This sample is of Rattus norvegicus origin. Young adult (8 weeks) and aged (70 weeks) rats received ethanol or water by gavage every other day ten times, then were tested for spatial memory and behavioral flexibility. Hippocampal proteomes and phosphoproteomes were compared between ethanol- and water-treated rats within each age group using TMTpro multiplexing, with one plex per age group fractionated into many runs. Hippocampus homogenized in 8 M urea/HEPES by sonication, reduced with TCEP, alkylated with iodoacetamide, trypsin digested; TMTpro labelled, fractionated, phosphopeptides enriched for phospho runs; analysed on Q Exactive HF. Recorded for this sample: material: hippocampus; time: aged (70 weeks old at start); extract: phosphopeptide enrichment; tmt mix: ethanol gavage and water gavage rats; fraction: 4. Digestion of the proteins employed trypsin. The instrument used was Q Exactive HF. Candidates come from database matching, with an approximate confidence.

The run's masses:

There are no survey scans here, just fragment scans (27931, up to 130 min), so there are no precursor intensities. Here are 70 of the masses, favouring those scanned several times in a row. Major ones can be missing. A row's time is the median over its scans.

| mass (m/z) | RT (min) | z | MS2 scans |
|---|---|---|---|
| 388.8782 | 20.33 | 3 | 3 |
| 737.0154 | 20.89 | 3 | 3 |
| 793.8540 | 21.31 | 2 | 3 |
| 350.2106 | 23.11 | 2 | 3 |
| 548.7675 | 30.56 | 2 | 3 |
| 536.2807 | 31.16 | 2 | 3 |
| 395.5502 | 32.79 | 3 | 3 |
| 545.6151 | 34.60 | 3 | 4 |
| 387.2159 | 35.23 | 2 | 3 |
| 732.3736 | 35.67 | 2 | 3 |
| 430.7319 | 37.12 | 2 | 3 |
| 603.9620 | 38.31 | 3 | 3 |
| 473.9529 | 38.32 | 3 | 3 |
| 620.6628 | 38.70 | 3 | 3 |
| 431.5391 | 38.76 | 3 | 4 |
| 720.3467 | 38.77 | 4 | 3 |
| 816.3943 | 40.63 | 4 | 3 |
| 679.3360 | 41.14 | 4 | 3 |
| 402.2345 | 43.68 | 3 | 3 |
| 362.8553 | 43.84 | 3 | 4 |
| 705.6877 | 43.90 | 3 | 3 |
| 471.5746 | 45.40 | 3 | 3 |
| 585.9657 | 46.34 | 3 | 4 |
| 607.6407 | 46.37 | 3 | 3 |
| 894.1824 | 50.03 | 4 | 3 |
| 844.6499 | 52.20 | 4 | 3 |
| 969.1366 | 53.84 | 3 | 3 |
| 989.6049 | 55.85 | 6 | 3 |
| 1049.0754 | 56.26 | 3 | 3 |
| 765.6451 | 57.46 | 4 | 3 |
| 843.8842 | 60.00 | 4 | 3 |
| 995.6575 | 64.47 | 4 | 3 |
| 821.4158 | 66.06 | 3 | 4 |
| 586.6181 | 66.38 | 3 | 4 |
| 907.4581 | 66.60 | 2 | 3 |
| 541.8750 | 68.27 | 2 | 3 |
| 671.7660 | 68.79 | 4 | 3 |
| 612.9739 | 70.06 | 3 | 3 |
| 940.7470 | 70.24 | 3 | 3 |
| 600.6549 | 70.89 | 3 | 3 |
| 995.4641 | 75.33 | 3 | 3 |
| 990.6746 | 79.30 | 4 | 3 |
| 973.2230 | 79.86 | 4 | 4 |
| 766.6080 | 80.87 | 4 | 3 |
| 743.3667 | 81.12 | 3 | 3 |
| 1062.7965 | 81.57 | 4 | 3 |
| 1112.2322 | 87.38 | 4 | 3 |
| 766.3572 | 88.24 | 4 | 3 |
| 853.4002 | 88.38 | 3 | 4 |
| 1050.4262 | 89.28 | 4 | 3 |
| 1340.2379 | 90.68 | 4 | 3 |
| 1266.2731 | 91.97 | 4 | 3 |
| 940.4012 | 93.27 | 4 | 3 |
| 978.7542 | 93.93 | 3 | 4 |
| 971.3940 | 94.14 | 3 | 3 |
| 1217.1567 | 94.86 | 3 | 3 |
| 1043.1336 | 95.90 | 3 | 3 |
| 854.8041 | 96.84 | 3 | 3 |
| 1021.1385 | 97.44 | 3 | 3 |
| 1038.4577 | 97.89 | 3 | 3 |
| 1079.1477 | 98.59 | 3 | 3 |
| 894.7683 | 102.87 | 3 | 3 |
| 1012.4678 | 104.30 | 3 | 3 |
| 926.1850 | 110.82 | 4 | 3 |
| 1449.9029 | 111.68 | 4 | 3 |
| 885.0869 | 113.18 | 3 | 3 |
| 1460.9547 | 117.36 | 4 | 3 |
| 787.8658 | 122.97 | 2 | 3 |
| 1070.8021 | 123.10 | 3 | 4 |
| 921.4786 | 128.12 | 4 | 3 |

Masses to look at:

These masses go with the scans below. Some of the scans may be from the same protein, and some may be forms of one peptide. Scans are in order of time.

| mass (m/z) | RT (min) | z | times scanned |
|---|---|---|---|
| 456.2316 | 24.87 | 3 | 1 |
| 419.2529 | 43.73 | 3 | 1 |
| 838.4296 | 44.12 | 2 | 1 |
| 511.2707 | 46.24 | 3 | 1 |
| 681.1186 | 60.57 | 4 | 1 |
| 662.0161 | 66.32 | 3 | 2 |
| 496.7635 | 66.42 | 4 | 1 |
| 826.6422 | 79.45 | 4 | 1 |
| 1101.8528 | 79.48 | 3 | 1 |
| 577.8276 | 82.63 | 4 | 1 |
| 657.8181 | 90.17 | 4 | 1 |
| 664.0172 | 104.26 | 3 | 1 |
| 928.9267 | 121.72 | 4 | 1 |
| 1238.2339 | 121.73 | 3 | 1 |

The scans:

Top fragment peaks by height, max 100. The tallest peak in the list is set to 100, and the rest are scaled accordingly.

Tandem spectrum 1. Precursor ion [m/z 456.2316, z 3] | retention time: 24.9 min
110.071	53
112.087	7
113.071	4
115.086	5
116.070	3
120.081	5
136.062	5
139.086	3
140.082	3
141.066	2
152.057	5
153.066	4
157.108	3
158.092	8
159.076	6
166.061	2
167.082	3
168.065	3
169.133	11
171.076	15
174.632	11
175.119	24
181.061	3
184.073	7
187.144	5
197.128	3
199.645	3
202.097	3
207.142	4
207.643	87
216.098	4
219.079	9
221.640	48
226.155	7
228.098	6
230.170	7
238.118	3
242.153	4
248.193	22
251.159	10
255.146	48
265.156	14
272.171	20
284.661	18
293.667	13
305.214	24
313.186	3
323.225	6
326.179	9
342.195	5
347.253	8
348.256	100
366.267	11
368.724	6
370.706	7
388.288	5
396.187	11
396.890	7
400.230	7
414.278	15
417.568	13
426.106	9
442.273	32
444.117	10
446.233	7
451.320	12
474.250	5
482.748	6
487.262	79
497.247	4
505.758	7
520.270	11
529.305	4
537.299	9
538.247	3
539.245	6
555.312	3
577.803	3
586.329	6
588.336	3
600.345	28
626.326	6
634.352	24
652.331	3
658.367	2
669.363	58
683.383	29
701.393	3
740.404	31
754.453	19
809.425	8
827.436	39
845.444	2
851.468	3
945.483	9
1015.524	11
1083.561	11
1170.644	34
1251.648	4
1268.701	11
Peptide call: [TMTpro]-HSGT[Phospho]ISQPR, 99%
Protein: Ribosomal protein S6 kinase related (Bltp2, F1LSX1)
Matched peaks:
175.119	y1
272.171	y2
400.230	y3
487.262	y4
600.345	y5
442.273	b1
221.640	b1^2+
529.305	b2
265.156	b2^2+
586.329	b3
293.667	b3^2+
157.108	y1-H2O
158.092	y1-NH3
255.146	y2-NH3
683.383	y6-H3PO4
342.195	y6-H3PO4^2+
740.404	y7-H3PO4
370.706	y7-H3PO4^2+
827.436	y8-H3PO4
284.661	b3-H2O^2+
669.363	b4-H3PO4
414.278	a1
216.098	int SQ
110.071	immonium H
112.087	immonium R-NH3
305.214	tag ion

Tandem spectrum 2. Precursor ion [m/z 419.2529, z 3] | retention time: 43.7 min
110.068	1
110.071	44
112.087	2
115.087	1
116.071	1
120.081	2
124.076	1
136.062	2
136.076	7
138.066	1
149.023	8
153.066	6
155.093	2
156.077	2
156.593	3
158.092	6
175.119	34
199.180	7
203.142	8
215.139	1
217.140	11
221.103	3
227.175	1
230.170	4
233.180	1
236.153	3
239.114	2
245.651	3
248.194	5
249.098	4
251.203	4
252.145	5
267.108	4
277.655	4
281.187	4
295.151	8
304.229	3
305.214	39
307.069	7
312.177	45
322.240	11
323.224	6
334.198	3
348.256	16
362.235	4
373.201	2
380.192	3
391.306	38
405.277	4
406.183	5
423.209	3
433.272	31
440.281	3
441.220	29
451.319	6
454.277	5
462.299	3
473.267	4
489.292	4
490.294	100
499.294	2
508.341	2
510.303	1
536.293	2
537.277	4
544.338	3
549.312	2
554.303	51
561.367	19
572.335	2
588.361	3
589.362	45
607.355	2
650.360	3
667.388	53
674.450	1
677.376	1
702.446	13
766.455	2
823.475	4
Peptide call: [TMTpro]-QGVLLEHR, 99%
Protein: Peroxiredoxin-like 2A (Prxl2a, Q6AXX6)
Matched peaks:
175.119	y1
312.177	y2
156.593	y2^2+
441.220	y3
554.303	y4
277.655	y4^2+
667.388	y5
334.198	y5^2+
766.455	y6
823.475	y7
433.272	b1
490.294	b2
589.362	b3
702.446	b4
158.092	y1-NH3
295.151	y2-NH3
423.209	y3-H2O
536.293	y4-H2O
537.277	y4-NH3
650.360	y5-NH3
473.267	b2-NH3
572.335	b3-NH3
405.277	a1
462.299	a2
561.367	a3
674.450	a4
199.180	int LL-CO
227.175	int LL
239.114	int EH-CO
249.098	int EH-H2O
267.108	int EH
380.192	int LEH
110.071	immonium H
112.087	immonium R-NH3
305.214	tag ion

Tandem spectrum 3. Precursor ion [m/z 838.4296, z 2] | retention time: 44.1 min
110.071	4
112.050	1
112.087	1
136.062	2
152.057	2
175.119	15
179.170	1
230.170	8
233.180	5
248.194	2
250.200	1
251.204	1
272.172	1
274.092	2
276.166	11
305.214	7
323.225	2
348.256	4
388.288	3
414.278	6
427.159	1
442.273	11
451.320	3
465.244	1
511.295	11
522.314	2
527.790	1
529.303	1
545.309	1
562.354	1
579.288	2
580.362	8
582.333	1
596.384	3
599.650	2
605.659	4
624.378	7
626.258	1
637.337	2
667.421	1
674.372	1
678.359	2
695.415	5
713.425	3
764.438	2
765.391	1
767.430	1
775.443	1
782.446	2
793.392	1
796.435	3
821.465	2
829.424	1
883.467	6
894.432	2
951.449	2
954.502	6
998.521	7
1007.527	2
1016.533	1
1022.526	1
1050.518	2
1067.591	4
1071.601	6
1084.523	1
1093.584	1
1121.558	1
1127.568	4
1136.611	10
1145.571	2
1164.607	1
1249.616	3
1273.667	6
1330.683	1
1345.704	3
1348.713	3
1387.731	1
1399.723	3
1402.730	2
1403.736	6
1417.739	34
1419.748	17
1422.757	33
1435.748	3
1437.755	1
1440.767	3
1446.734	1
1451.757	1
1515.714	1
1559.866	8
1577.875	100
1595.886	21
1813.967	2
Peptide call: [TMTpro]-HS[Phospho]LASTDEK[TMTpro], 99%
Protein: Prolow-density lipoprotein receptor-related protein 1 (Lrp1, G3V928)
Matched peaks:
451.320	y1
580.362	y2
796.435	y4
883.467	y5
954.502	y6
1067.591	y7
442.273	b1
793.392	b4
562.354	y2-H2O
678.359	y3-NH3
1136.611	y8-H3PO4
511.295	b2-H3PO4
624.378	b3-H3PO4
695.415	b4-H3PO4
782.446	b5-H3PO4
998.521	b7-H3PO4
1127.568	b8-H3PO4
414.278	a1
829.424	p-H2O^2+
110.071	immonium H
305.214	tag ion

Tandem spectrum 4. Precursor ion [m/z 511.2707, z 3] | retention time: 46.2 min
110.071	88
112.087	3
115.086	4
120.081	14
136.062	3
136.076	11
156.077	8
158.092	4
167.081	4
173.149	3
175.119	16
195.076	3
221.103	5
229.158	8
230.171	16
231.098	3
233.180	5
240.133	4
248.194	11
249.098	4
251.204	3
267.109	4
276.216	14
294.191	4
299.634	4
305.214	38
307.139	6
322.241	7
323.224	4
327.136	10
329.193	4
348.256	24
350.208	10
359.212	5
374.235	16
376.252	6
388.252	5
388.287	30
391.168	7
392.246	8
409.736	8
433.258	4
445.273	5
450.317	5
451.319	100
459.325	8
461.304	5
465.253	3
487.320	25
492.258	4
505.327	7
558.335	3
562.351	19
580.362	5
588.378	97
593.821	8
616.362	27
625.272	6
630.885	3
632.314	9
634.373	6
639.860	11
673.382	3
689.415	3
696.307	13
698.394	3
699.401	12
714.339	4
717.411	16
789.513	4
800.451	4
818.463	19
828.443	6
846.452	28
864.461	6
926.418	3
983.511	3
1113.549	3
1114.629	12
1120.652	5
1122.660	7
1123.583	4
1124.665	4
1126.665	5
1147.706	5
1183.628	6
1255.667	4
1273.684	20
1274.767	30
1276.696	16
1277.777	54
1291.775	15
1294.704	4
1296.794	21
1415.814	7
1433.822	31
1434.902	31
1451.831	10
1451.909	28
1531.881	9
Peptide call: [TMTpro]-S[Phospho]LETEHK[TMTpro], 95%
Protein: Dolichyl-diphosphooligosaccharide--protein glycosyltransferase subunit 1 (Rpn1, P07153)
Matched peaks:
451.319	y1
588.378	y2
717.411	y3
359.212	y3^2+
818.463	y4
409.736	y4^2+
714.339	b3
699.401	y3-H2O
350.208	y3-H2O^2+
800.451	y4-H2O
465.253	y5-H2O^2+
487.320	b2-H3PO4
616.362	b3-H3PO4
846.452	b5-H3PO4
926.418	b5-H2O
983.511	b6-H3PO4
492.258	b6-H3PO4^2+
110.071	immonium H
305.214	tag ion

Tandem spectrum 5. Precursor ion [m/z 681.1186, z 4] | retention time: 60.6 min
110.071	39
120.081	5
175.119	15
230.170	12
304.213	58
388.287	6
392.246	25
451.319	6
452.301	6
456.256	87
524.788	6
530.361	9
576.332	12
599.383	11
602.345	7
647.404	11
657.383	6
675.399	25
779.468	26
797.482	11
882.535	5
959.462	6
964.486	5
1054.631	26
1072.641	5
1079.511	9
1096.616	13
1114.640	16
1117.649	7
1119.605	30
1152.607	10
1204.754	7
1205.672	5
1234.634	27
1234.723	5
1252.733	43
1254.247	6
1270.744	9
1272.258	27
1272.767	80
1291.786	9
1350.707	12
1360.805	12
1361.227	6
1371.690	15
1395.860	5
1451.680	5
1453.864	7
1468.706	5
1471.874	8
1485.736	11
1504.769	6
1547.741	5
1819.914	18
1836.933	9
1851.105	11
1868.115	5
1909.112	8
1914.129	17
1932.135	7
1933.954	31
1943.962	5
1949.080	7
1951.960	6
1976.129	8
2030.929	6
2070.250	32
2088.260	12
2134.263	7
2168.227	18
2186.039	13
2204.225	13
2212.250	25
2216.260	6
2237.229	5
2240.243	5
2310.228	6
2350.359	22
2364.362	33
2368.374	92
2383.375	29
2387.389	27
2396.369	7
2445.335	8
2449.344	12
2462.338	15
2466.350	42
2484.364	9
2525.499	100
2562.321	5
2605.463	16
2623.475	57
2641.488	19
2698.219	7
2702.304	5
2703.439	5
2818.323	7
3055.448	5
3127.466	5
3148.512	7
Peptide call: [TMTpro]-SPSVPK[TMTpro]S[Phospho]PTPK[TMTpro]S[Phospho]PPSR, 95%
Protein: Alpha-parvin (Parva, Q9HB97)
Matched peaks:
175.119	y1
456.256	y4
1152.607	y7
1350.707	y9
392.246	b1
576.332	b3
675.399	b4
1204.754	b6
1054.631	y7-H3PO4
1252.733	y9-H3PO4
1949.080	y12-H3PO4
657.383	b4-H2O
1471.874	b9-H3PO4
2168.227	b12-H3PO4
2449.344	b15-H3PO4
647.404	a4
1361.227	p^2+

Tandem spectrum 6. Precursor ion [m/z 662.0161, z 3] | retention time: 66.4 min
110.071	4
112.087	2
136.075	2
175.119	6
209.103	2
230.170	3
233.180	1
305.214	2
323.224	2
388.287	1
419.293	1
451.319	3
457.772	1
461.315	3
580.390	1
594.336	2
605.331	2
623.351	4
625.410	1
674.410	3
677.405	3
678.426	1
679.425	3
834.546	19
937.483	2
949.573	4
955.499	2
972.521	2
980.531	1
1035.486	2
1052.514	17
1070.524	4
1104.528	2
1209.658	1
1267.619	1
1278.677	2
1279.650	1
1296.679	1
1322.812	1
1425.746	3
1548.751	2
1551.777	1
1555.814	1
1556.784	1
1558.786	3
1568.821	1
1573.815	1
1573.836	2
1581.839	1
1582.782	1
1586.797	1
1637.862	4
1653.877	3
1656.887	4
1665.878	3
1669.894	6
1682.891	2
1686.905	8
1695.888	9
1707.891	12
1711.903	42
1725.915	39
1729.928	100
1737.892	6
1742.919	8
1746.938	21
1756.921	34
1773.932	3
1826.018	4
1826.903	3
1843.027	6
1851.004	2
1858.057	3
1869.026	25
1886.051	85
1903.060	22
Peptide call: [TMTpro]-RFS[Phospho]MEDLNK[TMTpro]R, 90%
Protein: Cyclin-dependent kinase 18 (Cdk18, O35832)
Matched peaks:
175.119	y1
834.546	y4
949.573	y5
1209.658	y7
605.331	y7^2+
461.315	b1
1278.677	y8-H3PO4
1425.746	y9-H3PO4
677.405	b3-H3PO4
937.483	b5-H3PO4
1052.514	b6-H3PO4
1279.650	b8-H3PO4
580.390	a2
112.087	immonium R-NH3
305.214	tag ion

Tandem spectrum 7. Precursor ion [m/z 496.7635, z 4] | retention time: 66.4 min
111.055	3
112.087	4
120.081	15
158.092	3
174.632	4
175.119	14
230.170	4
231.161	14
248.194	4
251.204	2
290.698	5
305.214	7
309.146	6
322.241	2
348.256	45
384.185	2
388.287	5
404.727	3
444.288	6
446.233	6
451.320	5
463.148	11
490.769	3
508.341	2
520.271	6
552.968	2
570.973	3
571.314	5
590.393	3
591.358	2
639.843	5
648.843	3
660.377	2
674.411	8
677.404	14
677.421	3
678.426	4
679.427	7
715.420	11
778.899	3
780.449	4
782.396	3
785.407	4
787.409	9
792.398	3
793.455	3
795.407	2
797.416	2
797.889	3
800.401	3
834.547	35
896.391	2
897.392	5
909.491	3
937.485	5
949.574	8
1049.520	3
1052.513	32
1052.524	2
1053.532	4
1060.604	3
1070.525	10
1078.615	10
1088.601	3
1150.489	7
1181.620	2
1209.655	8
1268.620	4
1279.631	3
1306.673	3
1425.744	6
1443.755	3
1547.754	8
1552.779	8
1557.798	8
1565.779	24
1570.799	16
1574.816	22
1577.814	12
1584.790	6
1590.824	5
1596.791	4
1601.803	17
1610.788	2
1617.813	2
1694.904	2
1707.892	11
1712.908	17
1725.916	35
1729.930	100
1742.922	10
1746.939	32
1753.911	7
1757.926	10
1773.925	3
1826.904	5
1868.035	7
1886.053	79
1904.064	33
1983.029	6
The same neutral mass as scan 6, at another charge and at about the same time. The peaks in common include that scan's y1, y4, y5 and y7.
Peptide call: [TMTpro]-RFS[Phospho]MEDLNK[TMTpro]R, 99%
Protein: Cyclin-dependent kinase 18 (Cdk18, O35832)
Matched peaks:
175.119	y1
834.547	y4
949.574	y5
1078.615	y6
1209.655	y7
231.161	b1^2+
1150.489	b6
158.092	y1-NH3
590.393	y2-NH3
1060.604	y6-H2O
639.843	y8-H3PO4^2+
1425.744	y9-H3PO4
591.358	b2-NH3
677.404	b3-H3PO4
404.727	b4-H3PO4^2+
937.485	b5-H3PO4
1052.513	b6-H3PO4
1279.631	b8-H3PO4
112.087	immonium R-NH3
120.081	immonium F
305.214	tag ion

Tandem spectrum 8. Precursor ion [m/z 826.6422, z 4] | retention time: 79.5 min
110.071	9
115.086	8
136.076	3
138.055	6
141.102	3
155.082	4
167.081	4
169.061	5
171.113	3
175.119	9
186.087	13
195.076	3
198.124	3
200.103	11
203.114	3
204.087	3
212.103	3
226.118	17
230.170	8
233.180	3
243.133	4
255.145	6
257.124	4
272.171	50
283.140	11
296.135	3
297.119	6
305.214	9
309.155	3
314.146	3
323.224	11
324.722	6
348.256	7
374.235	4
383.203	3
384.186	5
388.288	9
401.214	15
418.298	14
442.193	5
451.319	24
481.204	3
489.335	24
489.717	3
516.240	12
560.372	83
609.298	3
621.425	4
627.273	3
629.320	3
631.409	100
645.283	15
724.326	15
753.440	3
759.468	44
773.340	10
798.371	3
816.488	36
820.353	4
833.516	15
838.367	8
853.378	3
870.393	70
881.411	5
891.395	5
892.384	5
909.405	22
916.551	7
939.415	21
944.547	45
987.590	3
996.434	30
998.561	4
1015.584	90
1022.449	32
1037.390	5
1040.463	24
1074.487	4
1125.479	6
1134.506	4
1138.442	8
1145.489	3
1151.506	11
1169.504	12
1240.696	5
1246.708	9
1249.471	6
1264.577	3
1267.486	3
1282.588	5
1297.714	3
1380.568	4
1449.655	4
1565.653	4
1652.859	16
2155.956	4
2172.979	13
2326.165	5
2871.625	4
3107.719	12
Peptide call: [TMTpro]-LAAAQGQAPQGPTQDGGALETS[Phospho]PQEDEPR, 99%
Protein: Elongation factor-like GTPase 1 (Efl1, A6JCK4)
Matched peaks:
175.119	y1
272.171	y2
401.214	y3
516.240	y4
645.283	y5
773.340	y6
870.393	y7
1037.390	y8
1138.442	y9
1267.486	y10
1380.568	y11
1565.653	y14
418.298	b1
489.335	b2
560.372	b3
631.409	b4
759.468	b5
816.488	b6
944.547	b7
1015.584	b8
1240.696	b10
1297.714	b11
255.145	y2-NH3
383.203	y3-H2O
384.186	y3-NH3
627.273	y5-H2O
939.415	y8-H3PO4
1040.463	y9-H3PO4
1169.504	y10-H3PO4
1249.471	y10-H2O
1282.588	y11-H3PO4
998.561	b8-NH3
916.551	a7
987.590	a8
155.082	int GP
186.087	int QG
198.124	int PQ-CO
200.103	int AQ
226.118	int PQ
243.133	int LE
257.124	int AQG
283.140	int PQG
314.146	int QGQ
442.193	int PTQD
609.298	int PQGPTQ
305.214	tag ion

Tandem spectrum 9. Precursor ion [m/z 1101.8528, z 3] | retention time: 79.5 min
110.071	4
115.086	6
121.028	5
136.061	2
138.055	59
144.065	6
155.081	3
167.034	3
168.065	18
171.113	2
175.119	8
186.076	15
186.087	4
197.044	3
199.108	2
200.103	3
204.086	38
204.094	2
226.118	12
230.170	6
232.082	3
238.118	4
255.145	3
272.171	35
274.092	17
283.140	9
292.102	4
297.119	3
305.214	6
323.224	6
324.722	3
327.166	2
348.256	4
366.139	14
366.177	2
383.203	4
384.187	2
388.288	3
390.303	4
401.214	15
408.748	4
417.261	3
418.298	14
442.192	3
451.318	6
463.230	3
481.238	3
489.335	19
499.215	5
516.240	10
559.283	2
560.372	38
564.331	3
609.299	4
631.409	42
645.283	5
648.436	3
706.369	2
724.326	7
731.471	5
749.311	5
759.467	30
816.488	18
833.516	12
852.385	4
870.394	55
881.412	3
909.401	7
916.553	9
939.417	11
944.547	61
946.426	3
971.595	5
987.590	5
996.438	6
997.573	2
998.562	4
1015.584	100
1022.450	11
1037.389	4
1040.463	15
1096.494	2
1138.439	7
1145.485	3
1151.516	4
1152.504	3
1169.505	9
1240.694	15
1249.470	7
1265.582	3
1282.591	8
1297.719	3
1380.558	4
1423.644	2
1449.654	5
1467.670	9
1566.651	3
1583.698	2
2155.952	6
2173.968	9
The same neutral mass as scan 8, in a different charge state and at about the same time. Recurring here: scan 8's y2, y3, y4, y5, y7, y8, y9 and y11.
Peptide call: [TMTpro]-LAAAQGQAPQGPTQDGGALETS[Phospho]PQEDEPR, 99%
Protein: Elongation factor-like GTPase 1 (Efl1, A6JCK4)
Matched peaks:
175.119	y1
272.171	y2
401.214	y3
516.240	y4
645.283	y5
870.394	y7
1037.389	y8
1138.439	y9
1380.558	y11
418.298	b1
489.335	b2
560.372	b3
631.409	b4
759.467	b5
816.488	b6
944.547	b7
1015.584	b8
1240.694	b10
1297.719	b11
255.145	y2-NH3
383.203	y3-H2O
384.187	y3-NH3
499.215	y4-NH3
852.385	y7-H2O
939.417	y8-H3PO4
1040.463	y9-H3PO4
1169.505	y10-H3PO4
1249.470	y10-H2O
1282.591	y11-H3PO4
1467.670	y14-H3PO4
997.573	b8-H2O
998.562	b8-NH3
390.303	a1
731.471	a5
916.553	a7
987.590	a8
155.081	int GP
171.113	int PT-CO
186.087	int QG
199.108	int PT
200.103	int AQ
226.118	int PQ
283.140	int PQG
327.166	int PTQ
442.192	int PTQD
481.238	int PQGPT
609.299	int PQGPTQ
305.214	tag ion

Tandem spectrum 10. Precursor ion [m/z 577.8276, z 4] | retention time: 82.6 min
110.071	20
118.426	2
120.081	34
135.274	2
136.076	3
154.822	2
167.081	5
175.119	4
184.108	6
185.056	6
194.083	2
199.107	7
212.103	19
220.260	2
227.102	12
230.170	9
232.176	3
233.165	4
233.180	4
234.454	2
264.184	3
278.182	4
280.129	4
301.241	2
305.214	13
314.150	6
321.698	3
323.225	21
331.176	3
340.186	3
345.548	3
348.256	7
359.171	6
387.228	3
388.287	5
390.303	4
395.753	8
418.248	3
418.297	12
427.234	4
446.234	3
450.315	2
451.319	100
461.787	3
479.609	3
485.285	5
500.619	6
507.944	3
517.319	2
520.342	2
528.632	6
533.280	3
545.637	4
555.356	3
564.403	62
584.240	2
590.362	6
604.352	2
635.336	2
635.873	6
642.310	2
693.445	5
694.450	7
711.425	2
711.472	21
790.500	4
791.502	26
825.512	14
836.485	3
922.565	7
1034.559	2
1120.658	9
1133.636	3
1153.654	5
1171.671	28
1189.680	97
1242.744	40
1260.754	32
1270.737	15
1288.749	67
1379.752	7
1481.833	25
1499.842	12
Peptide call: not identified

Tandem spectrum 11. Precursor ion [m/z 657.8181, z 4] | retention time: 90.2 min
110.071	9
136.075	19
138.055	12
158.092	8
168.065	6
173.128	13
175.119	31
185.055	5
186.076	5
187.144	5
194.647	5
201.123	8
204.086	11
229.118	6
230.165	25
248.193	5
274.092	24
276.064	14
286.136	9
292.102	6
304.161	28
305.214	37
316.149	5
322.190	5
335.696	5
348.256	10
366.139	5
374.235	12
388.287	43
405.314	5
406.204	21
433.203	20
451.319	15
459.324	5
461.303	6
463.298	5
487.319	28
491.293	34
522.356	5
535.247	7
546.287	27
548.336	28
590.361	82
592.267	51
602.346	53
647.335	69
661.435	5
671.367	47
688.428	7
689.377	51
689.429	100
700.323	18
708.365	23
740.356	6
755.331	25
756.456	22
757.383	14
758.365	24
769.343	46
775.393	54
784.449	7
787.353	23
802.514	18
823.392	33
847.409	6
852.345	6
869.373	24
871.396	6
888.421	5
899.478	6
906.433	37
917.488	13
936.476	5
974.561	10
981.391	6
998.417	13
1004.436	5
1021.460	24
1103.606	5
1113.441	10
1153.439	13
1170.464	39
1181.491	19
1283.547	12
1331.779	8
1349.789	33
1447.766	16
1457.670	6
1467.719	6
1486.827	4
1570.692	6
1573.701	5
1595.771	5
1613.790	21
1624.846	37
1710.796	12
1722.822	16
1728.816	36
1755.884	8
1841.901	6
Peptide call: [TMTpro]-S[Phospho]LDSLDK[TMTpro]C[Carbamidomethyl]DMQTLEER, 99%
Protein: Furry-like protein (Fry, C0IXW5)
Matched peaks:
175.119	y1
304.161	y2
433.203	y3
546.287	y4
647.335	y5
775.393	y6
906.433	y7
1021.460	y8
1181.491	y9
1613.790	y10
1728.816	y11
1841.901	y12
700.323	b3
787.353	b4
1447.766	b7
1722.822	b9
158.092	y1-NH3
757.383	y6-H2O
758.365	y6-NH3
888.421	y7-H2O
1004.436	y8-NH3
1595.771	y10-H2O
1710.796	y11-H2O
487.319	b2-H3PO4
602.346	b3-H3PO4
689.377	b4-H3PO4
769.343	b4-H2O
917.488	b6-H3PO4
1349.789	b7-H3PO4
1624.846	b9-H3PO4
1755.884	b10-H3PO4
173.128	int SL-CO
201.123	int SL
229.118	int LD
276.064	int C[Carbamidomethyl]D
316.149	int LDS
548.336	int DK[TMTpro]
708.365	int DK[TMTpro]C[Carbamidomethyl]
823.392	int DK[TMTpro]C[Carbamidomethyl]D
305.214	tag ion
Further peaks fit a co-eluting peptide: [TMTpro]-WVVIGDENYGEGSSR (3+, m/z 658.00): y4 406.204, y5 535.247, b2 590.361, y6 592.267, b3 689.429, y7 755.331, b4 802.514, y8 869.373, b6 974.561, y9 998.417, b7 1103.606, y10 1113.441, y11 1170.464, y12 1283.547

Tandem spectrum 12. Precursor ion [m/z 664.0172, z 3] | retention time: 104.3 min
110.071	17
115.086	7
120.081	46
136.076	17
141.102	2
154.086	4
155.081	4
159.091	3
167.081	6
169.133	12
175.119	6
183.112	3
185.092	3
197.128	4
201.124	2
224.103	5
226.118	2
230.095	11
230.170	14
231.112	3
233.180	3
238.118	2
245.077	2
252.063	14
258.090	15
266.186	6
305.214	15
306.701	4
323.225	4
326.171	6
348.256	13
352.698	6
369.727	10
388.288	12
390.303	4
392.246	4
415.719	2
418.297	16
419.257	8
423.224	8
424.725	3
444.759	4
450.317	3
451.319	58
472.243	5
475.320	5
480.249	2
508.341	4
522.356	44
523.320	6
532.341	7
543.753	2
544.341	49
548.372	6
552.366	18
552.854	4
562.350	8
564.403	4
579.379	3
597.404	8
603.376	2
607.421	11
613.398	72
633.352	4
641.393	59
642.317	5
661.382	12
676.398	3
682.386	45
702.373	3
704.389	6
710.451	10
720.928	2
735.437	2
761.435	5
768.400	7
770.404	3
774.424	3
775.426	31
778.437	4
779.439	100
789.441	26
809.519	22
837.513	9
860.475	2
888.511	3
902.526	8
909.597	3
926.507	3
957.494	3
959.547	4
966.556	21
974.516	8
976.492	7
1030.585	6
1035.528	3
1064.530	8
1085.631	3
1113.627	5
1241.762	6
Peptide call: [TMTpro]-LGS[Phospho]PPVEFPC[Carbamidomethyl]AK[TMTpro], 99%
Protein: ubiquitinyl hydrolase 1 (Usp38, D3Z8K5)
Matched peaks:
451.319	y1
522.356	y2
682.386	y3
779.439	y4
926.507	y5
418.297	b1
475.320	b2
642.317	b3
1064.530	b7
544.341	b3-H3PO4
641.393	b4-H3PO4
837.513	b6-H3PO4
966.556	b7-H3PO4
1113.627	b8-H3PO4
390.303	a1
169.133	int PV-CO
197.128	int PV
230.095	int PC[Carbamidomethyl]-CO
258.090	int PC[Carbamidomethyl]
326.171	int PVE
423.224	int PPVE
120.081	immonium F
305.214	tag ion

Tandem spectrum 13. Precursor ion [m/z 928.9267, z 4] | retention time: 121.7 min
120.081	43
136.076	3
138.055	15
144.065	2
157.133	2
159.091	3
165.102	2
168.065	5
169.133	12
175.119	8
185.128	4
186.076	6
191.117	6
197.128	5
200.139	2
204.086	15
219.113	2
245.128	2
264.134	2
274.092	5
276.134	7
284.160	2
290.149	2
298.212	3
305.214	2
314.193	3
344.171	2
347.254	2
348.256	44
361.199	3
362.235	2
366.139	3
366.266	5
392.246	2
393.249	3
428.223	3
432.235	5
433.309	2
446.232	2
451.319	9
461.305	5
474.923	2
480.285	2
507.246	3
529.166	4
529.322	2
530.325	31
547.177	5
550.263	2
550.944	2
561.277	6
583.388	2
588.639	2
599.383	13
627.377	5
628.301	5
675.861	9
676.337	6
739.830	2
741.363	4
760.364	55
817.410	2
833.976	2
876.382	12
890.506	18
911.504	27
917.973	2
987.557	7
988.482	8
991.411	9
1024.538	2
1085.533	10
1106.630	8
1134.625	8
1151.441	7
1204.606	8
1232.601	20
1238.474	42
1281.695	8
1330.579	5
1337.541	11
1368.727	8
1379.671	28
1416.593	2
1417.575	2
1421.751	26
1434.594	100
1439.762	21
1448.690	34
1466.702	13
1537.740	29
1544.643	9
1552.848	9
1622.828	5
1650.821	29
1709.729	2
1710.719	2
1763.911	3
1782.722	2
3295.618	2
Peptide call: [TMTpro]-GVS[Phospho]PPPS[Phospho]PFFSAILAAFQPVSC[Carbamidomethyl]DDAEEAWR, 99%
Protein: Furry-like protein (Fry, C0IXW5)
Matched peaks:
175.119	y1
361.199	y2
432.235	y3
561.277	y4
876.382	y7
991.411	y8
1151.441	y9
1238.474	y10
1337.541	y11
1434.594	y12
1709.729	y14
362.235	b1
461.305	b2
628.301	b3
1330.579	b9
344.171	y2-NH3
1416.593	y12-H2O
1417.575	y12-NH3
1544.643	y13-H2O
530.325	b3-H3PO4
627.377	b4-H3PO4
988.482	b7-H3PO4
1085.533	b8-H3PO4
1232.601	b9-H3PO4
1379.671	b10-H3PO4
1466.702	b11-H3PO4
1537.740	b12-H3PO4
1650.821	b13-H3PO4
1763.911	b14-H3PO4
433.309	a2
157.133	int AI-CO
169.133	int PV-CO
185.128	int AI
191.117	int AF-CO
197.128	int PV
219.113	int AF
245.128	int PF
276.134	int FQ
284.160	int PVS
290.149	int AAF
298.212	int AIL
550.263	int PFFSA
120.081	immonium F
159.091	immonium W
305.214	tag ion
1710.719	y14 M+1

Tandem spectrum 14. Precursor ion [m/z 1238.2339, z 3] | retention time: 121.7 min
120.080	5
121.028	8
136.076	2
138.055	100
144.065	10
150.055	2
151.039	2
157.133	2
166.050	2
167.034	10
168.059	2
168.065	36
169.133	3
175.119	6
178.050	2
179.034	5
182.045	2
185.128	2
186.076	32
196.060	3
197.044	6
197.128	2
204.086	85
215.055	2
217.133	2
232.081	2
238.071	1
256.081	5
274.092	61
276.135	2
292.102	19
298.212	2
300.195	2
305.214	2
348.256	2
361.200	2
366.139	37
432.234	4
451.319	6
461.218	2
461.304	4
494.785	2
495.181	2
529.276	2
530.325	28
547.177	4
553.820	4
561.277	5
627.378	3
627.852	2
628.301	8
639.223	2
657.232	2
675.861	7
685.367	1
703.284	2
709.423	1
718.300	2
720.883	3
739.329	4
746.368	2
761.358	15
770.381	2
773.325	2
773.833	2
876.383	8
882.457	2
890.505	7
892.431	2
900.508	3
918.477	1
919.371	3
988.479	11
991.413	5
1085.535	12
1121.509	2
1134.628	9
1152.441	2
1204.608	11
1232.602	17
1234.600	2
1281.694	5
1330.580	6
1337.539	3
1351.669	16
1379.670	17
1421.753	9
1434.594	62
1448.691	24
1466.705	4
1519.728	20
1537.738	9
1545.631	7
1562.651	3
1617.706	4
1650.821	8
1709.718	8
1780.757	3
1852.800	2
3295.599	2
The same neutral mass as scan 13, at another charge and at about the same time. Recurring here: that scan's y2, y3, y4, y7, y8, y11, y12 and y14.
Peptide call: [TMTpro]-GVS[Phospho]PPPS[Phospho]PFFSAILAAFQPVSC[Carbamidomethyl]DDAEEAWR, 99%
Protein: Furry-like protein (Fry, C0IXW5)
Matched peaks:
175.119	y1
361.200	y2
432.234	y3
561.277	y4
761.358	y6
876.383	y7
991.413	y8
1337.539	y11
1434.594	y12
1562.651	y13
1709.718	y14
1780.757	y15
461.304	b2
628.301	b3
1330.580	b9
1545.631	y13-NH3
530.325	b3-H3PO4
627.378	b4-H3PO4
988.479	b7-H3PO4
1085.535	b8-H3PO4
1232.602	b9-H3PO4
1379.670	b10-H3PO4
1466.705	b11-H3PO4
1537.738	b12-H3PO4
1617.706	b12-H2O
1650.821	b13-H3PO4
298.212	int AIL
703.284	int PPPS[Phospho]PF
120.080	immonium F
305.214	tag ion

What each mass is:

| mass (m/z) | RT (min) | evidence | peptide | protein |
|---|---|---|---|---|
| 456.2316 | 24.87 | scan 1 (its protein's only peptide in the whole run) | [TMTpro]-HSGT[Phospho]ISQPR | Bltp2 (rests on one peptide) |
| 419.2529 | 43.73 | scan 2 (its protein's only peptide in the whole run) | [TMTpro]-QGVLLEHR | Prxl2a (rests on one peptide) |
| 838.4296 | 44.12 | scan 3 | [TMTpro]-HS[Phospho]LASTDEK[TMTpro] | Lrp1 |
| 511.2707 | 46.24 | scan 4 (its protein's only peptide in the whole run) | [TMTpro]-S[Phospho]LETEHK[TMTpro] | Rpn1 (rests on one peptide) |
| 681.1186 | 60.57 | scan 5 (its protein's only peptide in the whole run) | [TMTpro]-SPSVPK[TMTpro]S[Phospho]PTPK[TMTpro]S[Phospho]PPSR | Parva (rests on one peptide) |
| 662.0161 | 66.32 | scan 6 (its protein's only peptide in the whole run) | [TMTpro]-RFS[Phospho]MEDLNK[TMTpro]R | Cdk18 (rests on one peptide) |
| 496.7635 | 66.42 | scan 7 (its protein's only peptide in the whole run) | [TMTpro]-RFS[Phospho]MEDLNK[TMTpro]R | Cdk18 (rests on one peptide) |
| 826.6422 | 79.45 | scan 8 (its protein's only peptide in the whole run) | [TMTpro]-LAAAQGQAPQGPTQDGGALETS[Phospho]PQEDEPR | Efl1 (rests on one peptide) |
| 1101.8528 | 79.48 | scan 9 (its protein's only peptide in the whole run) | [TMTpro]-LAAAQGQAPQGPTQDGGALETS[Phospho]PQEDEPR | Efl1 (rests on one peptide) |
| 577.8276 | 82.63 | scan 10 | unlabelled | - |
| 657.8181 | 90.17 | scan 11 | [TMTpro]-S[Phospho]LDSLDK[TMTpro]C[Carbamidomethyl]DMQTLEER | Fry |
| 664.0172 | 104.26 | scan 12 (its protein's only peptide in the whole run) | [TMTpro]-LGS[Phospho]PPVEFPC[Carbamidomethyl]AK[TMTpro] | Usp38 (rests on one peptide) |
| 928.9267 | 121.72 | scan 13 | [TMTpro]-GVS[Phospho]PPPS[Phospho]PFFSAILAAFQPVSC[Carbamidomethyl]DDAEEAWR | Fry |
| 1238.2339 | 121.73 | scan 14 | [TMTpro]-GVS[Phospho]PPPS[Phospho]PFFSAILAAFQPVSC[Carbamidomethyl]DDAEEAWR | Fry |

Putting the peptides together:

- Scans 11, 13 and 14: 2 peptides of Furry-like protein (Fry, C0IXW5). These scans cover residues 2486-2501 and 2654-2683 of its 3011 residues.